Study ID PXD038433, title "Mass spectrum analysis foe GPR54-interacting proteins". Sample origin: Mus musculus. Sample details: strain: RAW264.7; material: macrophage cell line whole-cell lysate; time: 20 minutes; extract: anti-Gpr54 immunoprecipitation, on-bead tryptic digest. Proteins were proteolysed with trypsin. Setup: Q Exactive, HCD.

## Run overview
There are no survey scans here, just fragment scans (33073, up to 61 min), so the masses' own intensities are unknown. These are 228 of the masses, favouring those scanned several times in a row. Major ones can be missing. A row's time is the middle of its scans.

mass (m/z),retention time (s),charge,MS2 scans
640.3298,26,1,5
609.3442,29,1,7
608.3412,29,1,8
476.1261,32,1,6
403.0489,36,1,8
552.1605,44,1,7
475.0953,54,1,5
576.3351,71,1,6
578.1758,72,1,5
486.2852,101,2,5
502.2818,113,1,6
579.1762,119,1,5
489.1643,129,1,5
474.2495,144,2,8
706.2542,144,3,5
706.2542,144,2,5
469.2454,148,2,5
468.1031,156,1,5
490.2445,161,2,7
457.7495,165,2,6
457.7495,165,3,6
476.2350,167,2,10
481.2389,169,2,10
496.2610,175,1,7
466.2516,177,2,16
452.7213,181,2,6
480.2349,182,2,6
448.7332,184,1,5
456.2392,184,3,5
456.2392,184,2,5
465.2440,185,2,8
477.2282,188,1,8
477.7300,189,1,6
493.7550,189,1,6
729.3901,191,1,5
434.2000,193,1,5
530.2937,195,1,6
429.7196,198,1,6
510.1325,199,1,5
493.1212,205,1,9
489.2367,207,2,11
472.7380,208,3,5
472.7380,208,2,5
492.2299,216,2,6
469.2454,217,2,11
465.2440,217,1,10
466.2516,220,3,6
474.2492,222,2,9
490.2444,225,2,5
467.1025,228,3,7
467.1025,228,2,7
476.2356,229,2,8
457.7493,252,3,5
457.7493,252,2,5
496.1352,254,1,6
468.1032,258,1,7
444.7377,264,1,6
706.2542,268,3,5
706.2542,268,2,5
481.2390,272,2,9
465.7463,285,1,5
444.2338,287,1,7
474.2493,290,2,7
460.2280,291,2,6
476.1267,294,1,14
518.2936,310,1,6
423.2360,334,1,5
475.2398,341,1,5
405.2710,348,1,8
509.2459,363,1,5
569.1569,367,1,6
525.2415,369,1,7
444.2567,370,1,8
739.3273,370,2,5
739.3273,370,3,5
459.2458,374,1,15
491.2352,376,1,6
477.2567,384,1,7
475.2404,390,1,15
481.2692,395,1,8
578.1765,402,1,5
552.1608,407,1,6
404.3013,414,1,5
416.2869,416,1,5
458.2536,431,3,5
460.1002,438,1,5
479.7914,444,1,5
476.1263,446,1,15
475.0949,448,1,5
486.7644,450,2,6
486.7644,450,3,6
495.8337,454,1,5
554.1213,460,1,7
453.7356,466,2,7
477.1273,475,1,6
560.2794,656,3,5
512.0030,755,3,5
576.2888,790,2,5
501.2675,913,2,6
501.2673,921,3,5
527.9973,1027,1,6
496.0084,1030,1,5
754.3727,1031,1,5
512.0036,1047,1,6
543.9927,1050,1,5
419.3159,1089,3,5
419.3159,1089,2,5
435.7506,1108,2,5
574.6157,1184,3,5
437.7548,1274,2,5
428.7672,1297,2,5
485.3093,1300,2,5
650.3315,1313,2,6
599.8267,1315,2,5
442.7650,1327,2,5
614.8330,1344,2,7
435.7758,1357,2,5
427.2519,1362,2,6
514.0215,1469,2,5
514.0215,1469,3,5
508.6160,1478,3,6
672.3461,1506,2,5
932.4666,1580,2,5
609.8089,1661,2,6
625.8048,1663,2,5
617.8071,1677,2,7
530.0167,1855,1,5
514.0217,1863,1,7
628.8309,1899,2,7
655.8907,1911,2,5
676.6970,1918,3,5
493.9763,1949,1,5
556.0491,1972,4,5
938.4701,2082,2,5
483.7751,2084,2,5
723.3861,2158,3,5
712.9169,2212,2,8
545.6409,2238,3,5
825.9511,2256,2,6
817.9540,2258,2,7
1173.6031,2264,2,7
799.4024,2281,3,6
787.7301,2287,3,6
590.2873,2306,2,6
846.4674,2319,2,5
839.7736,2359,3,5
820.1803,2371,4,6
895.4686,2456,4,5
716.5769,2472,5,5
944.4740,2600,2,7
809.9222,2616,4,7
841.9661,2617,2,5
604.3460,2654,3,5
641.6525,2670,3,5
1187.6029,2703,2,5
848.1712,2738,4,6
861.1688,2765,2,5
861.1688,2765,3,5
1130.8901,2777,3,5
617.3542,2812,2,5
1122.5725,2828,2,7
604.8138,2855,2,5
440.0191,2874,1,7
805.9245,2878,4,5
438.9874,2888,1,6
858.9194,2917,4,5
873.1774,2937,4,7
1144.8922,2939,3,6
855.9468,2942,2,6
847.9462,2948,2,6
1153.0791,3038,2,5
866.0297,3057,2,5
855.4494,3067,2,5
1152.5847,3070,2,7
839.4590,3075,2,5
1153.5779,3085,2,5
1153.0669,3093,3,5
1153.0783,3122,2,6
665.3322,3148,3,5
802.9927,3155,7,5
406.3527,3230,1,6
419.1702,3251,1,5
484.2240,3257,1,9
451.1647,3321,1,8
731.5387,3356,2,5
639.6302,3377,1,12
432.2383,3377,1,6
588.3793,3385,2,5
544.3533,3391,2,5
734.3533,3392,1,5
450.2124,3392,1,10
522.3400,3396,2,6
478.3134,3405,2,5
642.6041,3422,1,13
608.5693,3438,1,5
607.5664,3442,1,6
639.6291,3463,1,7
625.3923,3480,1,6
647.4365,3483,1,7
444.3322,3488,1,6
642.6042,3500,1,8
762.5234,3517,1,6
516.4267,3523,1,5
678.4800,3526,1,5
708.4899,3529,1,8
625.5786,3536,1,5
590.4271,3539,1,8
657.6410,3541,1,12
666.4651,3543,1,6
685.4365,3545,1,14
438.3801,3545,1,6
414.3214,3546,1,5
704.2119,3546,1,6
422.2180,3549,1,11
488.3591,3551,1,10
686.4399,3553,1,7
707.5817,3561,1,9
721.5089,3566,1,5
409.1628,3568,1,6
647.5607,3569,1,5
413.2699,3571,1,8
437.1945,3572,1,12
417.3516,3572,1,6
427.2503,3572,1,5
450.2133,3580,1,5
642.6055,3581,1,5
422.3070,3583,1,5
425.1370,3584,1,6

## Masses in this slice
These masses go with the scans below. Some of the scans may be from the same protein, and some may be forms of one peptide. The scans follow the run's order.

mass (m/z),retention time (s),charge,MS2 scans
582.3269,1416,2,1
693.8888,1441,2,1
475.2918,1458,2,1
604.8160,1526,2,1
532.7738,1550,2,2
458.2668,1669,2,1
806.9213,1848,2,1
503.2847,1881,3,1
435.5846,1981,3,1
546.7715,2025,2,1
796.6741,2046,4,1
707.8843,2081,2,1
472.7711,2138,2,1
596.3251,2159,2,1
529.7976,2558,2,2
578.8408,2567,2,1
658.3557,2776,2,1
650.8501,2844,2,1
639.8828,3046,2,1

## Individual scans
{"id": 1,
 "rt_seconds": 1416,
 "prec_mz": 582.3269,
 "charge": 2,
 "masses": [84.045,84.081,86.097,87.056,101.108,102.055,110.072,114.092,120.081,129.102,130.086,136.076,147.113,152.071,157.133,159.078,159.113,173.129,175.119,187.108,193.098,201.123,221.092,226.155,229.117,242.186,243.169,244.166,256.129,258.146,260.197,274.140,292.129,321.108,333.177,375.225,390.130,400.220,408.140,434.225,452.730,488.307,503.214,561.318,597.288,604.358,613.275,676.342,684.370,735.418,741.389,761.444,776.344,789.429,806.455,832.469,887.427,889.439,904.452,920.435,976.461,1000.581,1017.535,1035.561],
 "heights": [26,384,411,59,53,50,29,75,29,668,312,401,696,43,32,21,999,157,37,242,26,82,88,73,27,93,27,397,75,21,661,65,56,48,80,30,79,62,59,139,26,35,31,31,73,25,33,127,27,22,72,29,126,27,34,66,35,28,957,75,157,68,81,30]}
Putative peptide: YGAIRDIDLK, near certain
From: Serine/arginine-rich splicing factor 1 (Srsf1, Q6PDM2)
Fragment assignments: immonium K-NH3 at 84.081, immonium L/I at 86.097, immonium K at 101.108, y1-H2O at 129.102, y1-NH3 at 130.086, immonium Y at 136.076, y1 at 147.113, a2 at 193.098, internal DI-CO at 201.123, b2 at 221.092, internal DI at 229.117, y2-H2O at 242.186, y2-NH3 at 243.169, y2 at 260.197, b3 at 292.129, y3 at 375.225, b8²⁺ at 452.730, y4 at 488.307, b5 at 561.318, b6 at 676.342, b7 at 789.429, b8-NH3 at 887.427, b8 at 904.452, y9 at 1000.581, b9 at 1017.535

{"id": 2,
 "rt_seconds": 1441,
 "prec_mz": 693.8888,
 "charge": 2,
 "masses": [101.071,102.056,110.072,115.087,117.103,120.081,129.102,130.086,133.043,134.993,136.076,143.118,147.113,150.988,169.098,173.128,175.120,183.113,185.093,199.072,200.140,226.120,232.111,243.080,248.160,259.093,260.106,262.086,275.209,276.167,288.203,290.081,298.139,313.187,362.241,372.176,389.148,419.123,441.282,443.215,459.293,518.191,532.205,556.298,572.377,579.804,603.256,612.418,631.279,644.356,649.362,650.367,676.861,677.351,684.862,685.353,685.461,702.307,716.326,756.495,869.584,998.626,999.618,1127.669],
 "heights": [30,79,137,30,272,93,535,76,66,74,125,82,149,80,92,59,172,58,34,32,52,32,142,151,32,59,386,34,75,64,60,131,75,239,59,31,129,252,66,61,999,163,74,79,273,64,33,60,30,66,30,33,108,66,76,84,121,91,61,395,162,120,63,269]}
Putative peptide: VC[Carbamidomethyl]EEIAIIPSKK, near certain
From: Small ribosomal subunit protein eS17 (Rps17, P63276)
Fragment assignments: immonium E at 102.056, y1-H2O at 129.102, y1-NH3 at 130.086, immonium C(cam) at 133.043, y1 at 147.113, internal PS at 185.093, a2 at 232.111, internal EE at 259.093, b2 at 260.106, internal C[Carbamidomethyl]E-CO at 262.086, y2 at 275.209, internal C[Carbamidomethyl]E at 290.081, internal PSK at 313.187, y3 at 362.241, internal EEI at 372.176, b3 at 389.148, internal C[Carbamidomethyl]EE at 419.123, y4-H2O at 441.282, internal EEIA at 443.215, y4 at 459.293, b4 at 518.191, internal C[Carbamidomethyl]EEI at 532.205, y5 at 572.377, b5 at 631.279, y11²⁺ at 644.356, y6 at 685.461, b6 at 702.307, y7 at 756.495, y8 at 869.584, y9 at 998.626, y10 at 1127.669

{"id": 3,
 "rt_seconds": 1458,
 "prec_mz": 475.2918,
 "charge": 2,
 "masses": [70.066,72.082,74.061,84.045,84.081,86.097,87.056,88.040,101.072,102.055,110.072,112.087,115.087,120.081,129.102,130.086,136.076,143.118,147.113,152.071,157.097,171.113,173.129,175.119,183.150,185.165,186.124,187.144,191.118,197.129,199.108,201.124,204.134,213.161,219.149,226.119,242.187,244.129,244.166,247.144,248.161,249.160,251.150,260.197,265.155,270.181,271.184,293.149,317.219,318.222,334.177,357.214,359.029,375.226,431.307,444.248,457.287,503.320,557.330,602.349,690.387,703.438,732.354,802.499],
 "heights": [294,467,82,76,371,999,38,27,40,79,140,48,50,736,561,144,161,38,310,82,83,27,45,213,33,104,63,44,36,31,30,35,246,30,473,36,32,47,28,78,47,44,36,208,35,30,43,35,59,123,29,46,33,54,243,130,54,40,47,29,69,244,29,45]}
Putative peptide: FVSLKDIK, near certain
From: Ribosome production factor 2 homolog (Rpf2, Q9JJ80)
Fragment assignments: immonium V at 72.082, immonium K-NH3 at 84.081, immonium L/I at 86.097, immonium D at 88.040, immonium F at 120.081, y1-H2O at 129.102, y1-NH3 at 130.086, y1 at 147.113, internal SL-CO at 173.129, internal SL at 201.124, a2 at 219.149, y2-H2O at 242.187, internal KD at 244.129, b2 at 247.144, y2 at 260.197, b3 at 334.177, y3-H2O at 357.214, y3 at 375.226, internal SLKD at 444.248, y4 at 503.320, b6 at 690.387, y6 at 703.438, y7 at 802.499

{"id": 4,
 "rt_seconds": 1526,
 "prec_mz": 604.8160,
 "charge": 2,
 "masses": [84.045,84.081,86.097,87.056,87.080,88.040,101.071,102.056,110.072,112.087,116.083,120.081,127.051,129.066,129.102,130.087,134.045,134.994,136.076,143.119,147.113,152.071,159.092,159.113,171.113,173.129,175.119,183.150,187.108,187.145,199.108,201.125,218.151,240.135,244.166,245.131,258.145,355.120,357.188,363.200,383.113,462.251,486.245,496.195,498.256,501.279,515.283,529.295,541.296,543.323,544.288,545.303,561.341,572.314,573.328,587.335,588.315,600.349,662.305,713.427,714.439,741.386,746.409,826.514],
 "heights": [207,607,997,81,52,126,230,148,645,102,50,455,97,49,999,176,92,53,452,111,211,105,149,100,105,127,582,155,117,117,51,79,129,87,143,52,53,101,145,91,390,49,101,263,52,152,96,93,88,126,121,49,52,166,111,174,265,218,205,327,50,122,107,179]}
Putative peptide: [Formyl]-GC[Carbamidomethyl]HLLVATPGR, likely
From: ATP-dependent RNA helicase DDX3X (Ddx3x, Q62167) (or a close relative), if the peptide is right
Fragment assignments: immonium L/I at 86.097, immonium H at 110.072, immonium R-NH3 at 112.087, y1 at 175.119, a3 at 355.120, b3 at 383.113, b4 at 496.195, y5 at 501.279, y6 at 600.349, y7 at 713.427, y8 at 826.514

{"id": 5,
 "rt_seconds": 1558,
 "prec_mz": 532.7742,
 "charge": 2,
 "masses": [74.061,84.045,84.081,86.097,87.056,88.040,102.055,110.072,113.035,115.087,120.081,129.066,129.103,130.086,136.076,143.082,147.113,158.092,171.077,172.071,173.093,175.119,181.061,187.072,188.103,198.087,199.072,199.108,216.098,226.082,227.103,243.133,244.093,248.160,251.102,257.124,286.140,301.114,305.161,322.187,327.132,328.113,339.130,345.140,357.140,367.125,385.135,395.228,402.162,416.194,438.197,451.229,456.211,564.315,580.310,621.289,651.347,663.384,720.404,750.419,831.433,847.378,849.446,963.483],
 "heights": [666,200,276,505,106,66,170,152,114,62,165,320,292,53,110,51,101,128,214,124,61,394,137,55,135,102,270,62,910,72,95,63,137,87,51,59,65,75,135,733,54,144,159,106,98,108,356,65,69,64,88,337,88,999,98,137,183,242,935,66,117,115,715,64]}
Putative peptide: TNEGVIEFR, near certain
From: Serine/arginine-rich splicing factor 6 (Srsf6, Q3TWW8)
Fragment assignments: a1 at 74.061, immonium E-H2O at 84.045, immonium L/I at 86.097, immonium N at 87.056, immonium E at 102.055, immonium F at 120.081, y1-NH3 at 158.092, y1 at 175.119, internal EG at 187.072, a2 at 188.103, b2-H2O at 198.087, b2-NH3 at 199.072, b2 at 216.098, internal NE-H2O at 226.082, internal IE at 243.133, internal NE at 244.093, internal EGV at 286.140, internal NEG at 301.114, y2-NH3 at 305.161, y2 at 322.187, b3-H2O at 327.132, b3-NH3 at 328.113, b3 at 345.140, b4-NH3 at 385.135, b4 at 402.162, y3 at 451.229, y4 at 564.315, y5 at 663.384, y6 at 720.404, y7-H2O at 831.433, y7 at 849.446, y8 at 963.483

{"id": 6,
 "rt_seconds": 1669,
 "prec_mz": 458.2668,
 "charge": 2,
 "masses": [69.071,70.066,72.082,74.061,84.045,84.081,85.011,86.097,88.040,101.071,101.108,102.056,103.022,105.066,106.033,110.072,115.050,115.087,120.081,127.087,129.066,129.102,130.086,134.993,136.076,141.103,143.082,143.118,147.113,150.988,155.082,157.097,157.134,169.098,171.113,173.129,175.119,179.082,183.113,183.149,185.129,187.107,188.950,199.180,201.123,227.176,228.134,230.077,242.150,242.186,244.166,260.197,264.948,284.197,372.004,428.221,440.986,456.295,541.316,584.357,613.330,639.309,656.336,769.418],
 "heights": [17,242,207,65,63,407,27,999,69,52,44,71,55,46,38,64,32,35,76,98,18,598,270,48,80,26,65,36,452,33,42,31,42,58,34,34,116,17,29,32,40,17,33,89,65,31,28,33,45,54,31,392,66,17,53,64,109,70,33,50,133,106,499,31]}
Against scan 1, the neutral mass is about 248.12 Da lighter. Shared peaks include scan 1's y1 and y2. Shifted by that mass: scan 1's b6 to 428.221 (b3 here), b8 to 656.336 (b5 here), b9 to 769.418 (b6 here).
Putative peptide: [Carbamyl]-IRDIDLK, likely
From: Serine/arginine-rich splicing factor 1 (Srsf1, Q6PDM2) (or a close relative), if the peptide is right
Fragment assignments: immonium K-NH3 at 84.081, immonium L/I at 86.097, immonium D at 88.040, immonium K at 101.108, a1 at 129.102, y1-NH3 at 130.086, y1 at 147.113, b1 at 157.097, y2-H2O at 242.186, y2 at 260.197, b3 at 428.221, b5-NH3 at 639.309, b5 at 656.336, b6 at 769.418

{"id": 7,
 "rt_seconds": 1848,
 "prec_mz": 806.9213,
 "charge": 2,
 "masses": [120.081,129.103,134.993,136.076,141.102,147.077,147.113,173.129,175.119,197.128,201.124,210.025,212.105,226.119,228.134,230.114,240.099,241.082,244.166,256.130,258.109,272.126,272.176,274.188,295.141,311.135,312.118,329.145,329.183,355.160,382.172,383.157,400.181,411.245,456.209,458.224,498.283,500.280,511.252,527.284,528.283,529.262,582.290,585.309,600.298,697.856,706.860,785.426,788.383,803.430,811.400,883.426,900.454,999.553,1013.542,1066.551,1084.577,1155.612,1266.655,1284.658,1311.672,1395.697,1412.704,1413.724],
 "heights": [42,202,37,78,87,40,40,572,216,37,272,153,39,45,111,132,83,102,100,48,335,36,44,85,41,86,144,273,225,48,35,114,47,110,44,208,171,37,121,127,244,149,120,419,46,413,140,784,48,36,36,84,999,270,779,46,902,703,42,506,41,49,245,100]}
Putative peptide: TVQEAALDSISSHVR, near certain
From: 2'-5'-oligoadenylate synthase 3 (Oas3, Q8VI93)
Fragment assignments: a2 at 173.129, y1 at 175.119, b2 at 201.124, internal VQ at 228.134, internal QE-CO at 230.114, internal QE-H2O at 240.099, internal QE at 258.109, internal EAA at 272.126, y2 at 274.188, internal QEA-H2O at 311.135, internal QEA at 329.145, b3 at 329.183, internal QEAA at 400.181, y3 at 411.245, b4 at 458.224, y4 at 498.283, b5-H2O at 511.252, b5 at 529.262, b6-H2O at 582.290, y5 at 585.309, b6 at 600.298, y13-H2O²⁺ at 697.856, y13²⁺ at 706.860, y7 at 785.426, y8-NH3 at 883.426, y8 at 900.454, y9 at 1013.542, y10-H2O at 1066.551, y10 at 1084.577, y11 at 1155.612, y12-H2O at 1266.655, y12 at 1284.658, y13-NH3 at 1395.697, y13 at 1412.704

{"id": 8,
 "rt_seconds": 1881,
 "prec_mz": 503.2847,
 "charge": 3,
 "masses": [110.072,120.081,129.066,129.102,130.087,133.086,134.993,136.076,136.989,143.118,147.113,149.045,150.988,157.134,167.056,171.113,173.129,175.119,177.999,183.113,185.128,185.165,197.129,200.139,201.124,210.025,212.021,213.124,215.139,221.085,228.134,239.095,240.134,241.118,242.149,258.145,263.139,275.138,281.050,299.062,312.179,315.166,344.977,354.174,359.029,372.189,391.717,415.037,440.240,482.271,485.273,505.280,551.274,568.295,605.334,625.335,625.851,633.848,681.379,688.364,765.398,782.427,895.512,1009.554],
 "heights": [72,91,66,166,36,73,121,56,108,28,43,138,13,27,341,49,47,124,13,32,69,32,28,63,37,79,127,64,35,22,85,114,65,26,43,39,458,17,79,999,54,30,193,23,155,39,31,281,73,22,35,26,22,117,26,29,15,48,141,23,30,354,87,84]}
Putative peptide: GALGSLNITLQQHR, near certain
From: 2'-5'-oligoadenylate synthase 3 (Oas3, Q8VI93)
Fragment assignments: immonium H at 110.072, b2 at 129.066, y1 at 175.119, internal LGS-H2O at 240.134, b3 at 242.149, internal LGS at 258.145, y2 at 312.179, internal SLN at 315.166, internal GSLN at 372.189, y6²⁺ at 391.717, y3 at 440.240, y8²⁺ at 505.280, y4-NH3 at 551.274, y4 at 568.295, y10²⁺ at 605.334, y11-NH3²⁺ at 625.335, y11²⁺ at 633.848, y5 at 681.379, y6-NH3 at 765.398, y6 at 782.427, y7 at 895.512, y8 at 1009.554

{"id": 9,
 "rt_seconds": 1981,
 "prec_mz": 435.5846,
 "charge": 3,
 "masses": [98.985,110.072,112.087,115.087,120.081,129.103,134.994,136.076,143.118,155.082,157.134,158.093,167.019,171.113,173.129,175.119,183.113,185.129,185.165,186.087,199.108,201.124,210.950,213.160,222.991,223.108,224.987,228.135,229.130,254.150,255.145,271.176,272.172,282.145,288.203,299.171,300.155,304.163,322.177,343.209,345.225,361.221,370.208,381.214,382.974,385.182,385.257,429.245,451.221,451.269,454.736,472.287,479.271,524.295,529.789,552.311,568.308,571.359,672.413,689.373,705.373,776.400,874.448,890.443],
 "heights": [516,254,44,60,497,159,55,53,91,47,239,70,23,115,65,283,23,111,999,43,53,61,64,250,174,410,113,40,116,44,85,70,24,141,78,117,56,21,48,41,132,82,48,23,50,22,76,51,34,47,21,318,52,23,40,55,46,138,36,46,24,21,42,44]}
Putative peptide: no peptide assigned

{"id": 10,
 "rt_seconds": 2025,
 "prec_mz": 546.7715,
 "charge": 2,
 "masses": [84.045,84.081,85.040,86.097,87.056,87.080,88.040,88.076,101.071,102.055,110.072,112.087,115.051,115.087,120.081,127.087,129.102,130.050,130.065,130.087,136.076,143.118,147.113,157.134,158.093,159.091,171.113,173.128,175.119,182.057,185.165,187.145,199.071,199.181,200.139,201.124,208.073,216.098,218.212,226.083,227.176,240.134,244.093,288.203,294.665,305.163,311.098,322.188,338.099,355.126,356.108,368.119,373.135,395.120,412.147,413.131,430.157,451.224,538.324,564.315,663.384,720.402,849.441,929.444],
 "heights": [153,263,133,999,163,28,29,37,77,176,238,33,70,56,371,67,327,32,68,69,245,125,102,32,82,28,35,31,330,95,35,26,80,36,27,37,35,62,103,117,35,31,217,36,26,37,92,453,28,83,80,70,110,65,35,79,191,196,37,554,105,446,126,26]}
Compared with scan 5, this peptide measures about 27.99 Da heavier. The peaks in common include that scan's y1, y2, y3, y4, y5, y6 and y7. Moved by the same mass: scan 5's b2 to 244.093, b3 to 373.135, b4 to 430.157.
Putative peptide: [Formyl]-TNEGVIEFR, very likely
From: Serine/arginine-rich splicing factor 6 (Srsf6, Q3TWW8)
Fragment assignments: immonium E-H2O at 84.045, immonium L/I at 86.097, immonium N at 87.056, a1 at 102.055, immonium R-NH3 at 112.087, immonium F at 120.081, b1 at 130.050, y1-NH3 at 158.093, y1 at 175.119, a2 at 216.098, b2-H2O at 226.083, b2 at 244.093, y2-NH3 at 305.163, y2 at 322.188, b3-H2O at 355.126, b3-NH3 at 356.108, b3 at 373.135, b4-H2O at 412.147, b4-NH3 at 413.131, b4 at 430.157, y3 at 451.224, y4 at 564.315, y5 at 663.384, y6 at 720.402, y7 at 849.441

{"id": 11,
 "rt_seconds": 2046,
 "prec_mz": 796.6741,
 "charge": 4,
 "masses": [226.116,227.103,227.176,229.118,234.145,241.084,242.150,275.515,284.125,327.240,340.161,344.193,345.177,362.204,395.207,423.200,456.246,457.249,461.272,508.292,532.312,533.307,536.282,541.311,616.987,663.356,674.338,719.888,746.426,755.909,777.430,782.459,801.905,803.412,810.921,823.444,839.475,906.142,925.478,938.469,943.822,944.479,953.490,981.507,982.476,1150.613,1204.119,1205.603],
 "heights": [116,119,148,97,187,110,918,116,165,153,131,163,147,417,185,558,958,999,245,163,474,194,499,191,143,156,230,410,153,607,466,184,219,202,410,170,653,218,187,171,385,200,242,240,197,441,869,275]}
Putative peptide: AGILDLGHPIYQGPNQALEDNKGHLAVQSK, near certain
From: 2'-5'-oligoadenylate synthase 3 (Oas3, Q8VI93)
Fragment assignments: internal IL at 227.176, internal LD at 229.118, y2 at 234.145, b3 at 242.150, internal PNQ at 340.161, y3-H2O at 344.193, y3-NH3 at 345.177, y3 at 362.204, internal DLGH at 423.200, y4 at 461.272, y5 at 532.312, y10²⁺ at 541.311, y17³⁺ at 616.987, y12²⁺ at 663.356, y13²⁺ at 719.888, b8 at 777.430, y7 at 782.459, y15-NH3²⁺ at 810.921, y8 at 839.475, y26³⁺ at 943.822, y18-H2O²⁺ at 944.479, y18²⁺ at 953.490, y27³⁺ at 981.507, b11 at 1150.613, y22²⁺ at 1204.119

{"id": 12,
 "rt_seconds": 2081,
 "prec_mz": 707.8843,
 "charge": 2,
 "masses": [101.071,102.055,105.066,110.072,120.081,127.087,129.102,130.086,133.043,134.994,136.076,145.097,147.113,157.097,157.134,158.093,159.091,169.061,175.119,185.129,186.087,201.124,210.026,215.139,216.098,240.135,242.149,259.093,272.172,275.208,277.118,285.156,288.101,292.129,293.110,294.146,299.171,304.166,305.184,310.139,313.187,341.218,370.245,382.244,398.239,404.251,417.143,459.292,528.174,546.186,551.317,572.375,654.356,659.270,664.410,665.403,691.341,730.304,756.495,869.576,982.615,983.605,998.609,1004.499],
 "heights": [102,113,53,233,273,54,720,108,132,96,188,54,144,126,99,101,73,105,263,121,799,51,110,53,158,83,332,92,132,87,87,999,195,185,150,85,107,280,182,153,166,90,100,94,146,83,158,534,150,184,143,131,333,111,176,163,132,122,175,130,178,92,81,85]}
Against scan 2, this peptide measures about 27.99 Da heavier. The peaks in common include that scan's y1, y2, y4, y5, y7 and y8. Moved by the same mass: that scan's b2 to 288.101, b3 to 417.143, b4 to 546.186, b5 to 659.270, b6 to 730.304.
Putative peptide: [Formyl]-VC[Carbamidomethyl]EEIAIIPSKK, very likely
From: Small ribosomal subunit protein eS17 (Rps17, P63276)
Fragment assignments: immonium E at 102.055, y1-H2O at 129.102, y1-NH3 at 130.086, immonium C(cam) at 133.043, y1 at 147.113, y2 at 275.208, b2 at 288.101, internal PSK at 313.187, b3 at 417.143, y4 at 459.292, b4-H2O at 528.174, b4 at 546.186, y5 at 572.375, b5 at 659.270, b6 at 730.304, y7 at 756.495, y8 at 869.576

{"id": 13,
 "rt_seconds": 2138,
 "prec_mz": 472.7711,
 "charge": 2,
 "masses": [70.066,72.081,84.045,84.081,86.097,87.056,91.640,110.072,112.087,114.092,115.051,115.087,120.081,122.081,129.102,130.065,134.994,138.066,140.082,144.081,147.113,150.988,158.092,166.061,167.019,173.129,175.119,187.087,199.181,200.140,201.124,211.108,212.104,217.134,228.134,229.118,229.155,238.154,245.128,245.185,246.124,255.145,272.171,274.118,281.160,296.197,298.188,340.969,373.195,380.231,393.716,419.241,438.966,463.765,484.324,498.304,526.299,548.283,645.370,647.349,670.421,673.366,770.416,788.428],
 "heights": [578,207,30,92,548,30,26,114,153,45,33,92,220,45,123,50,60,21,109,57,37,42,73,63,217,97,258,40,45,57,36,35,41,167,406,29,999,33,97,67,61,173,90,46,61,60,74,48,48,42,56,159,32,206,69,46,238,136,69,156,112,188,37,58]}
Putative peptide: [Formyl]-LRVEFPR, likely
From: Serine/arginine-rich splicing factor 1 (Srsf1, Q6PDM2) (or a close relative), if the peptide is right
Fragment assignments: immonium P at 70.066, immonium V at 72.081, immonium E-H2O at 84.045, immonium L/I at 86.097, immonium R-NH3 at 112.087, a1 at 114.092, immonium F at 120.081, y1-NH3 at 158.092, y1 at 175.119, internal VE-CO at 201.124, internal VE-H2O at 211.108, internal FP-CO at 217.134, internal VE at 229.118, internal FP at 245.128, y2-NH3 at 255.145, y2 at 272.171, b2-NH3 at 281.160, b2 at 298.188, b3-NH3 at 380.231, y6-NH3²⁺ at 393.716, y3 at 419.241, p-H2O²⁺ at 463.765, a4 at 498.304, b4 at 526.299, y4 at 548.283, a5 at 645.370, y5 at 647.349, b5 at 673.366, b6 at 770.416

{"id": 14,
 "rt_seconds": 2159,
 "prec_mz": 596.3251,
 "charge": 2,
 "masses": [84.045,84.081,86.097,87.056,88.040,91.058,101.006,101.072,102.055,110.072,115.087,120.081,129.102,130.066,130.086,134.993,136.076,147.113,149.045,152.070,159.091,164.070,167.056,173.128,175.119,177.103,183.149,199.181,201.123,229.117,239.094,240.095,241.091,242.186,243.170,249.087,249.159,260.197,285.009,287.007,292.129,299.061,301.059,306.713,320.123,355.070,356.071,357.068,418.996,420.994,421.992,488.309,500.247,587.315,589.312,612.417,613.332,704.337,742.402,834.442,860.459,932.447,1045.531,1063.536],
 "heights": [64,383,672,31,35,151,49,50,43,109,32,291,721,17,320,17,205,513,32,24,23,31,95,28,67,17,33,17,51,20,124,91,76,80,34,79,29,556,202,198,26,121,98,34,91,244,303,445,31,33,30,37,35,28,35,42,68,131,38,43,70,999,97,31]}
Relative to scan 1, this peptide measures about 28.00 Da heavier. Recurring here: scan 1's y1, y2 and y4. Moved by the same mass: that scan's b2 to 249.087, b3 to 320.123, b5 to 589.312, b6 to 704.337, b8 to 932.447.
Putative peptide: [Formyl]-YGAIRDIDLK, very likely
From: Serine/arginine-rich splicing factor 1 (Srsf1, Q6PDM2)
Fragment assignments: immonium K-NH3 at 84.081, immonium L/I at 86.097, immonium D at 88.040, y1-H2O at 129.102, y1-NH3 at 130.086, immonium Y at 136.076, y1 at 147.113, a1 at 164.070, internal DI-CO at 201.123, internal DI at 229.117, y2-H2O at 242.186, y2-NH3 at 243.170, b2 at 249.087, y2 at 260.197, a3 at 292.129, b3 at 320.123, y4 at 488.309, internal RDID at 500.247, p-H2O²⁺ at 587.315, b5 at 589.312, b6 at 704.337, b8 at 932.447, b9 at 1045.531

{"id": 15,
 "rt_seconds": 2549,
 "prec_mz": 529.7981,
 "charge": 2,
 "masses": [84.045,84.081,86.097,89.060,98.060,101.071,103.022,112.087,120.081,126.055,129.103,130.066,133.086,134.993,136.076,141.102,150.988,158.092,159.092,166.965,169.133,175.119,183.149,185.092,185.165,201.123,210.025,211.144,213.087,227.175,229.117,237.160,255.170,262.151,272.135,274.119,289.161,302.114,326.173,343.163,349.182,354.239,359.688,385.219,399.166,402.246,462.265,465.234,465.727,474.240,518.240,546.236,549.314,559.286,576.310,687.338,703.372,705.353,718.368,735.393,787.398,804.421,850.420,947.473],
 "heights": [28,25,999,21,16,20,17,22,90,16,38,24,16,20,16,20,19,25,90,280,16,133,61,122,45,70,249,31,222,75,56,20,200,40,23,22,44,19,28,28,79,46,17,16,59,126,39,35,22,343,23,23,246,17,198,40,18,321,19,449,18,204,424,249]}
Putative peptide: [Formyl]-LIVENLSSR, very likely
From: Serine/arginine-rich splicing factor 6 (Srsf6, Q3TWW8) (or a close relative)
Fragment assignments: immonium E-H2O at 84.045, immonium L/I at 86.097, immonium R-NH3 at 112.087, y1-NH3 at 158.092, y1 at 175.119, a2 at 227.175, b2-H2O at 237.160, b2 at 255.170, y2 at 262.151, internal VEN at 343.163, y3 at 349.182, b3 at 354.239, y4 at 462.265, y5-NH3 at 559.286, y5 at 576.310, y6-H2O at 687.338, y6 at 705.353, y7-NH3 at 787.398, y7 at 804.421

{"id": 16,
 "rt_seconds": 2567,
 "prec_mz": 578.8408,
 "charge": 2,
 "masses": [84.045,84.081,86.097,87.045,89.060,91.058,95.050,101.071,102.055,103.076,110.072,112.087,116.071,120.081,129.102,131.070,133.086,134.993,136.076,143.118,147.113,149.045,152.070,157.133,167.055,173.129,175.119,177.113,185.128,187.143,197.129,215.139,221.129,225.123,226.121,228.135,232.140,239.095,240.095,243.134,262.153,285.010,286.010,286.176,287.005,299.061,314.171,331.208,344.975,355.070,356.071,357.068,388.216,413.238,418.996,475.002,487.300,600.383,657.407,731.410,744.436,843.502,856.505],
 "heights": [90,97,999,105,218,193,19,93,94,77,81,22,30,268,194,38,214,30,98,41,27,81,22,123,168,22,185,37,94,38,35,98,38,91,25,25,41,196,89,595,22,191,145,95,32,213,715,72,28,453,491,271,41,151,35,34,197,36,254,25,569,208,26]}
Putative peptide: [Formyl]-TLAVSGLGVVGR, very likely
From: DNA topoisomerase 2-alpha (Top2a, Q01320)
Fragment assignments: immonium L/I at 86.097, a1 at 102.055, immonium R-NH3 at 112.087, internal LA-CO at 157.133, y1 at 175.119, internal LA at 185.128, a2 at 215.139, b2-H2O at 225.123, internal GLG at 228.135, y2 at 232.140, b2 at 243.134, a3 at 286.176, b3 at 314.171, y3 at 331.208, b4 at 413.238, y5 at 487.300, y6 at 600.383, y7 at 657.407, y8 at 744.436, y9 at 843.502

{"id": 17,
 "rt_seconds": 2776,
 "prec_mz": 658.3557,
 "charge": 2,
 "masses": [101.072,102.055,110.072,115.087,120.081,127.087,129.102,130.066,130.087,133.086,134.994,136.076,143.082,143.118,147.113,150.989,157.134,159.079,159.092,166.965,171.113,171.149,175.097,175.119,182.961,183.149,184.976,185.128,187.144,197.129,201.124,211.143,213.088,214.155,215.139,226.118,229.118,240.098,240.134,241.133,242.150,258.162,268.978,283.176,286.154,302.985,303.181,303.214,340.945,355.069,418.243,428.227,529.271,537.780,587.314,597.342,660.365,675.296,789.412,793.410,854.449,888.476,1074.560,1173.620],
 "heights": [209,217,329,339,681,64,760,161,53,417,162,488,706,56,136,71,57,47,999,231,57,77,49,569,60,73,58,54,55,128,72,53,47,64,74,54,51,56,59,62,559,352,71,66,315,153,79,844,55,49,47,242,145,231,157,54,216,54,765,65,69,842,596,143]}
Putative peptide: [Carbamyl]-VVWVEEIDKR, toss-up; alternatively [Carbamyl]-VVWVEELDKR, toss-up
Mass alone cannot separate the I and L versions.
From: ATP-dependent RNA helicase DDX3X (Ddx3x, Q62167) (or a close relative)
Fragment assignments for the leading candidate: immonium E at 102.055, a1 at 115.087, b1 at 143.082, immonium W at 159.092, y1 at 175.119, internal VE-CO at 201.124, a2 at 214.155, internal VE at 229.118, b2 at 242.150, internal VW-CO at 258.162, internal VW at 286.154, y2 at 303.214, y3 at 418.243, b3 at 428.227, y8-NH3²⁺ at 529.271, y8²⁺ at 537.780, y9²⁺ at 587.314, y5 at 660.365, y6 at 789.412, y7 at 888.476, y8 at 1074.560, y9 at 1173.620

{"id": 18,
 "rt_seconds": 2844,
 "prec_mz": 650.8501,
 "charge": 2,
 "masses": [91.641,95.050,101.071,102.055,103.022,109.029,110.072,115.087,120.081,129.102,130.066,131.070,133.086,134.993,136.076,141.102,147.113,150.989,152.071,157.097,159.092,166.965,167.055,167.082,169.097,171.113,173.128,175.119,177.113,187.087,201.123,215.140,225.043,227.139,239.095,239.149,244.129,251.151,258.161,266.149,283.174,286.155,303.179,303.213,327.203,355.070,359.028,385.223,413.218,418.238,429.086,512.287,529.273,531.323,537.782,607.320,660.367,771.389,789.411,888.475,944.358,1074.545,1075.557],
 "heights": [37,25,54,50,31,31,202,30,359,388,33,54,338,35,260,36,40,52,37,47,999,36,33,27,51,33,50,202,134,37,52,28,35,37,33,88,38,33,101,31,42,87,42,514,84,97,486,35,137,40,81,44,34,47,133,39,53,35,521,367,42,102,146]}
Putative peptide: [Formyl]-VVWVEEIDKR, toss-up; alternatively [Formyl]-VVWVEELDKR, toss-up
Mass alone cannot separate the I and L versions.
From: ATP-dependent RNA helicase DDX3X (Ddx3x, Q62167) (or a close relative)
Fragment assignments for the leading candidate: immonium E at 102.055, immonium W at 159.092, y1 at 175.119, b2 at 227.139, internal DK at 244.129, internal VW-CO at 258.161, internal VW at 286.155, y2 at 303.213, a3 at 385.223, b3 at 413.218, y3 at 418.238, b4 at 512.287, y8-NH3²⁺ at 529.273, y4 at 531.323, y8²⁺ at 537.782, y5 at 660.367, y6-H2O at 771.389, y6 at 789.411, y7 at 888.475, y8 at 1074.545

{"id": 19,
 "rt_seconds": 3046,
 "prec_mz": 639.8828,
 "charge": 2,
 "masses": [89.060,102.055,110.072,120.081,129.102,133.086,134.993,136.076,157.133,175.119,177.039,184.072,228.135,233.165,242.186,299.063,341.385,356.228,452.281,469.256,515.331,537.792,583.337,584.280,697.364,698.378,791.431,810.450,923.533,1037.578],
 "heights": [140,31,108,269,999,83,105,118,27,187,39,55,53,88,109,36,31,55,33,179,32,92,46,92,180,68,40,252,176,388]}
Putative peptide: LKNLLIDFFR, near certain
From: Ribosome production factor 2 homolog (Rpf2, Q9JJ80)
Fragment assignments: immonium F at 120.081, y1 at 175.119, internal NL at 228.135, b2 at 242.186, b3 at 356.228, b4-NH3 at 452.281, y3 at 469.256, y9²⁺ at 583.337, y4 at 584.280, y5 at 697.364, y6 at 810.450, y7 at 923.533, y8 at 1037.578

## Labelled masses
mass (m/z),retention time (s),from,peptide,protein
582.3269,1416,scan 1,YGAIRDIDLK,Srsf1
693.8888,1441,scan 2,VC[Carbamidomethyl]EEIAIIPSKK,Rps17
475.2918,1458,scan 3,FVSLKDIK,Rpf2
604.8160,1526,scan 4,[Formyl]-GC[Carbamidomethyl]HLLVATPGR (uncertain),"Ddx3x (or a close relative), if the peptide is right"
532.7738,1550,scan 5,TNEGVIEFR,Srsf6
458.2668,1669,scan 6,[Carbamyl]-IRDIDLK (uncertain),"Srsf1 (or a close relative), if the peptide is right"
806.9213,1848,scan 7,TVQEAALDSISSHVR,Oas3
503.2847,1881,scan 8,GALGSLNITLQQHR,Oas3
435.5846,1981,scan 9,no label,-
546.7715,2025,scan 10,[Formyl]-TNEGVIEFR,Srsf6
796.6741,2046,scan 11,AGILDLGHPIYQGPNQALEDNKGHLAVQSK,Oas3
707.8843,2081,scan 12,[Formyl]-VC[Carbamidomethyl]EEIAIIPSKK,Rps17
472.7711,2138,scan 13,[Formyl]-LRVEFPR (uncertain),"Srsf1 (or a close relative), if the peptide is right"
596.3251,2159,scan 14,[Formyl]-YGAIRDIDLK,Srsf1
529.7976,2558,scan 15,[Formyl]-LIVENLSSR,Srsf6 (or a close relative)
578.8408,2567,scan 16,[Formyl]-TLAVSGLGVVGR,Top2a
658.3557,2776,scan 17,[Carbamyl]-VVWVEEIDKR (I or L uncertain),Ddx3x (or a close relative)
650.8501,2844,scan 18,[Formyl]-VVWVEEIDKR (I or L uncertain),Ddx3x (or a close relative)
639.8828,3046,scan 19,LKNLLIDFFR,Rpf2

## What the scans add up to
- Scans 3 and 19: 2 peptides of Ribosome production factor 2 homolog (Rpf2, Q9JJ80). These scans cover residues 124-131 and 159-168 of its 306 residues.
- Scans 5, 10 and 15: 2 peptides of Serine/arginine-rich splicing factor 6 (Srsf6, Q3TWW8). These scans cover residues 112-120 and 146-154 of its 339 residues. 1 of the peptides could also come from a close relative.
- Scans 7, 8 and 11: 3 peptides of 2'-5'-oligoadenylate synthase 3 (Oas3, Q8VI93). These scans cover residues 31-44, 346-375 and 418-432 of its 1138 residues.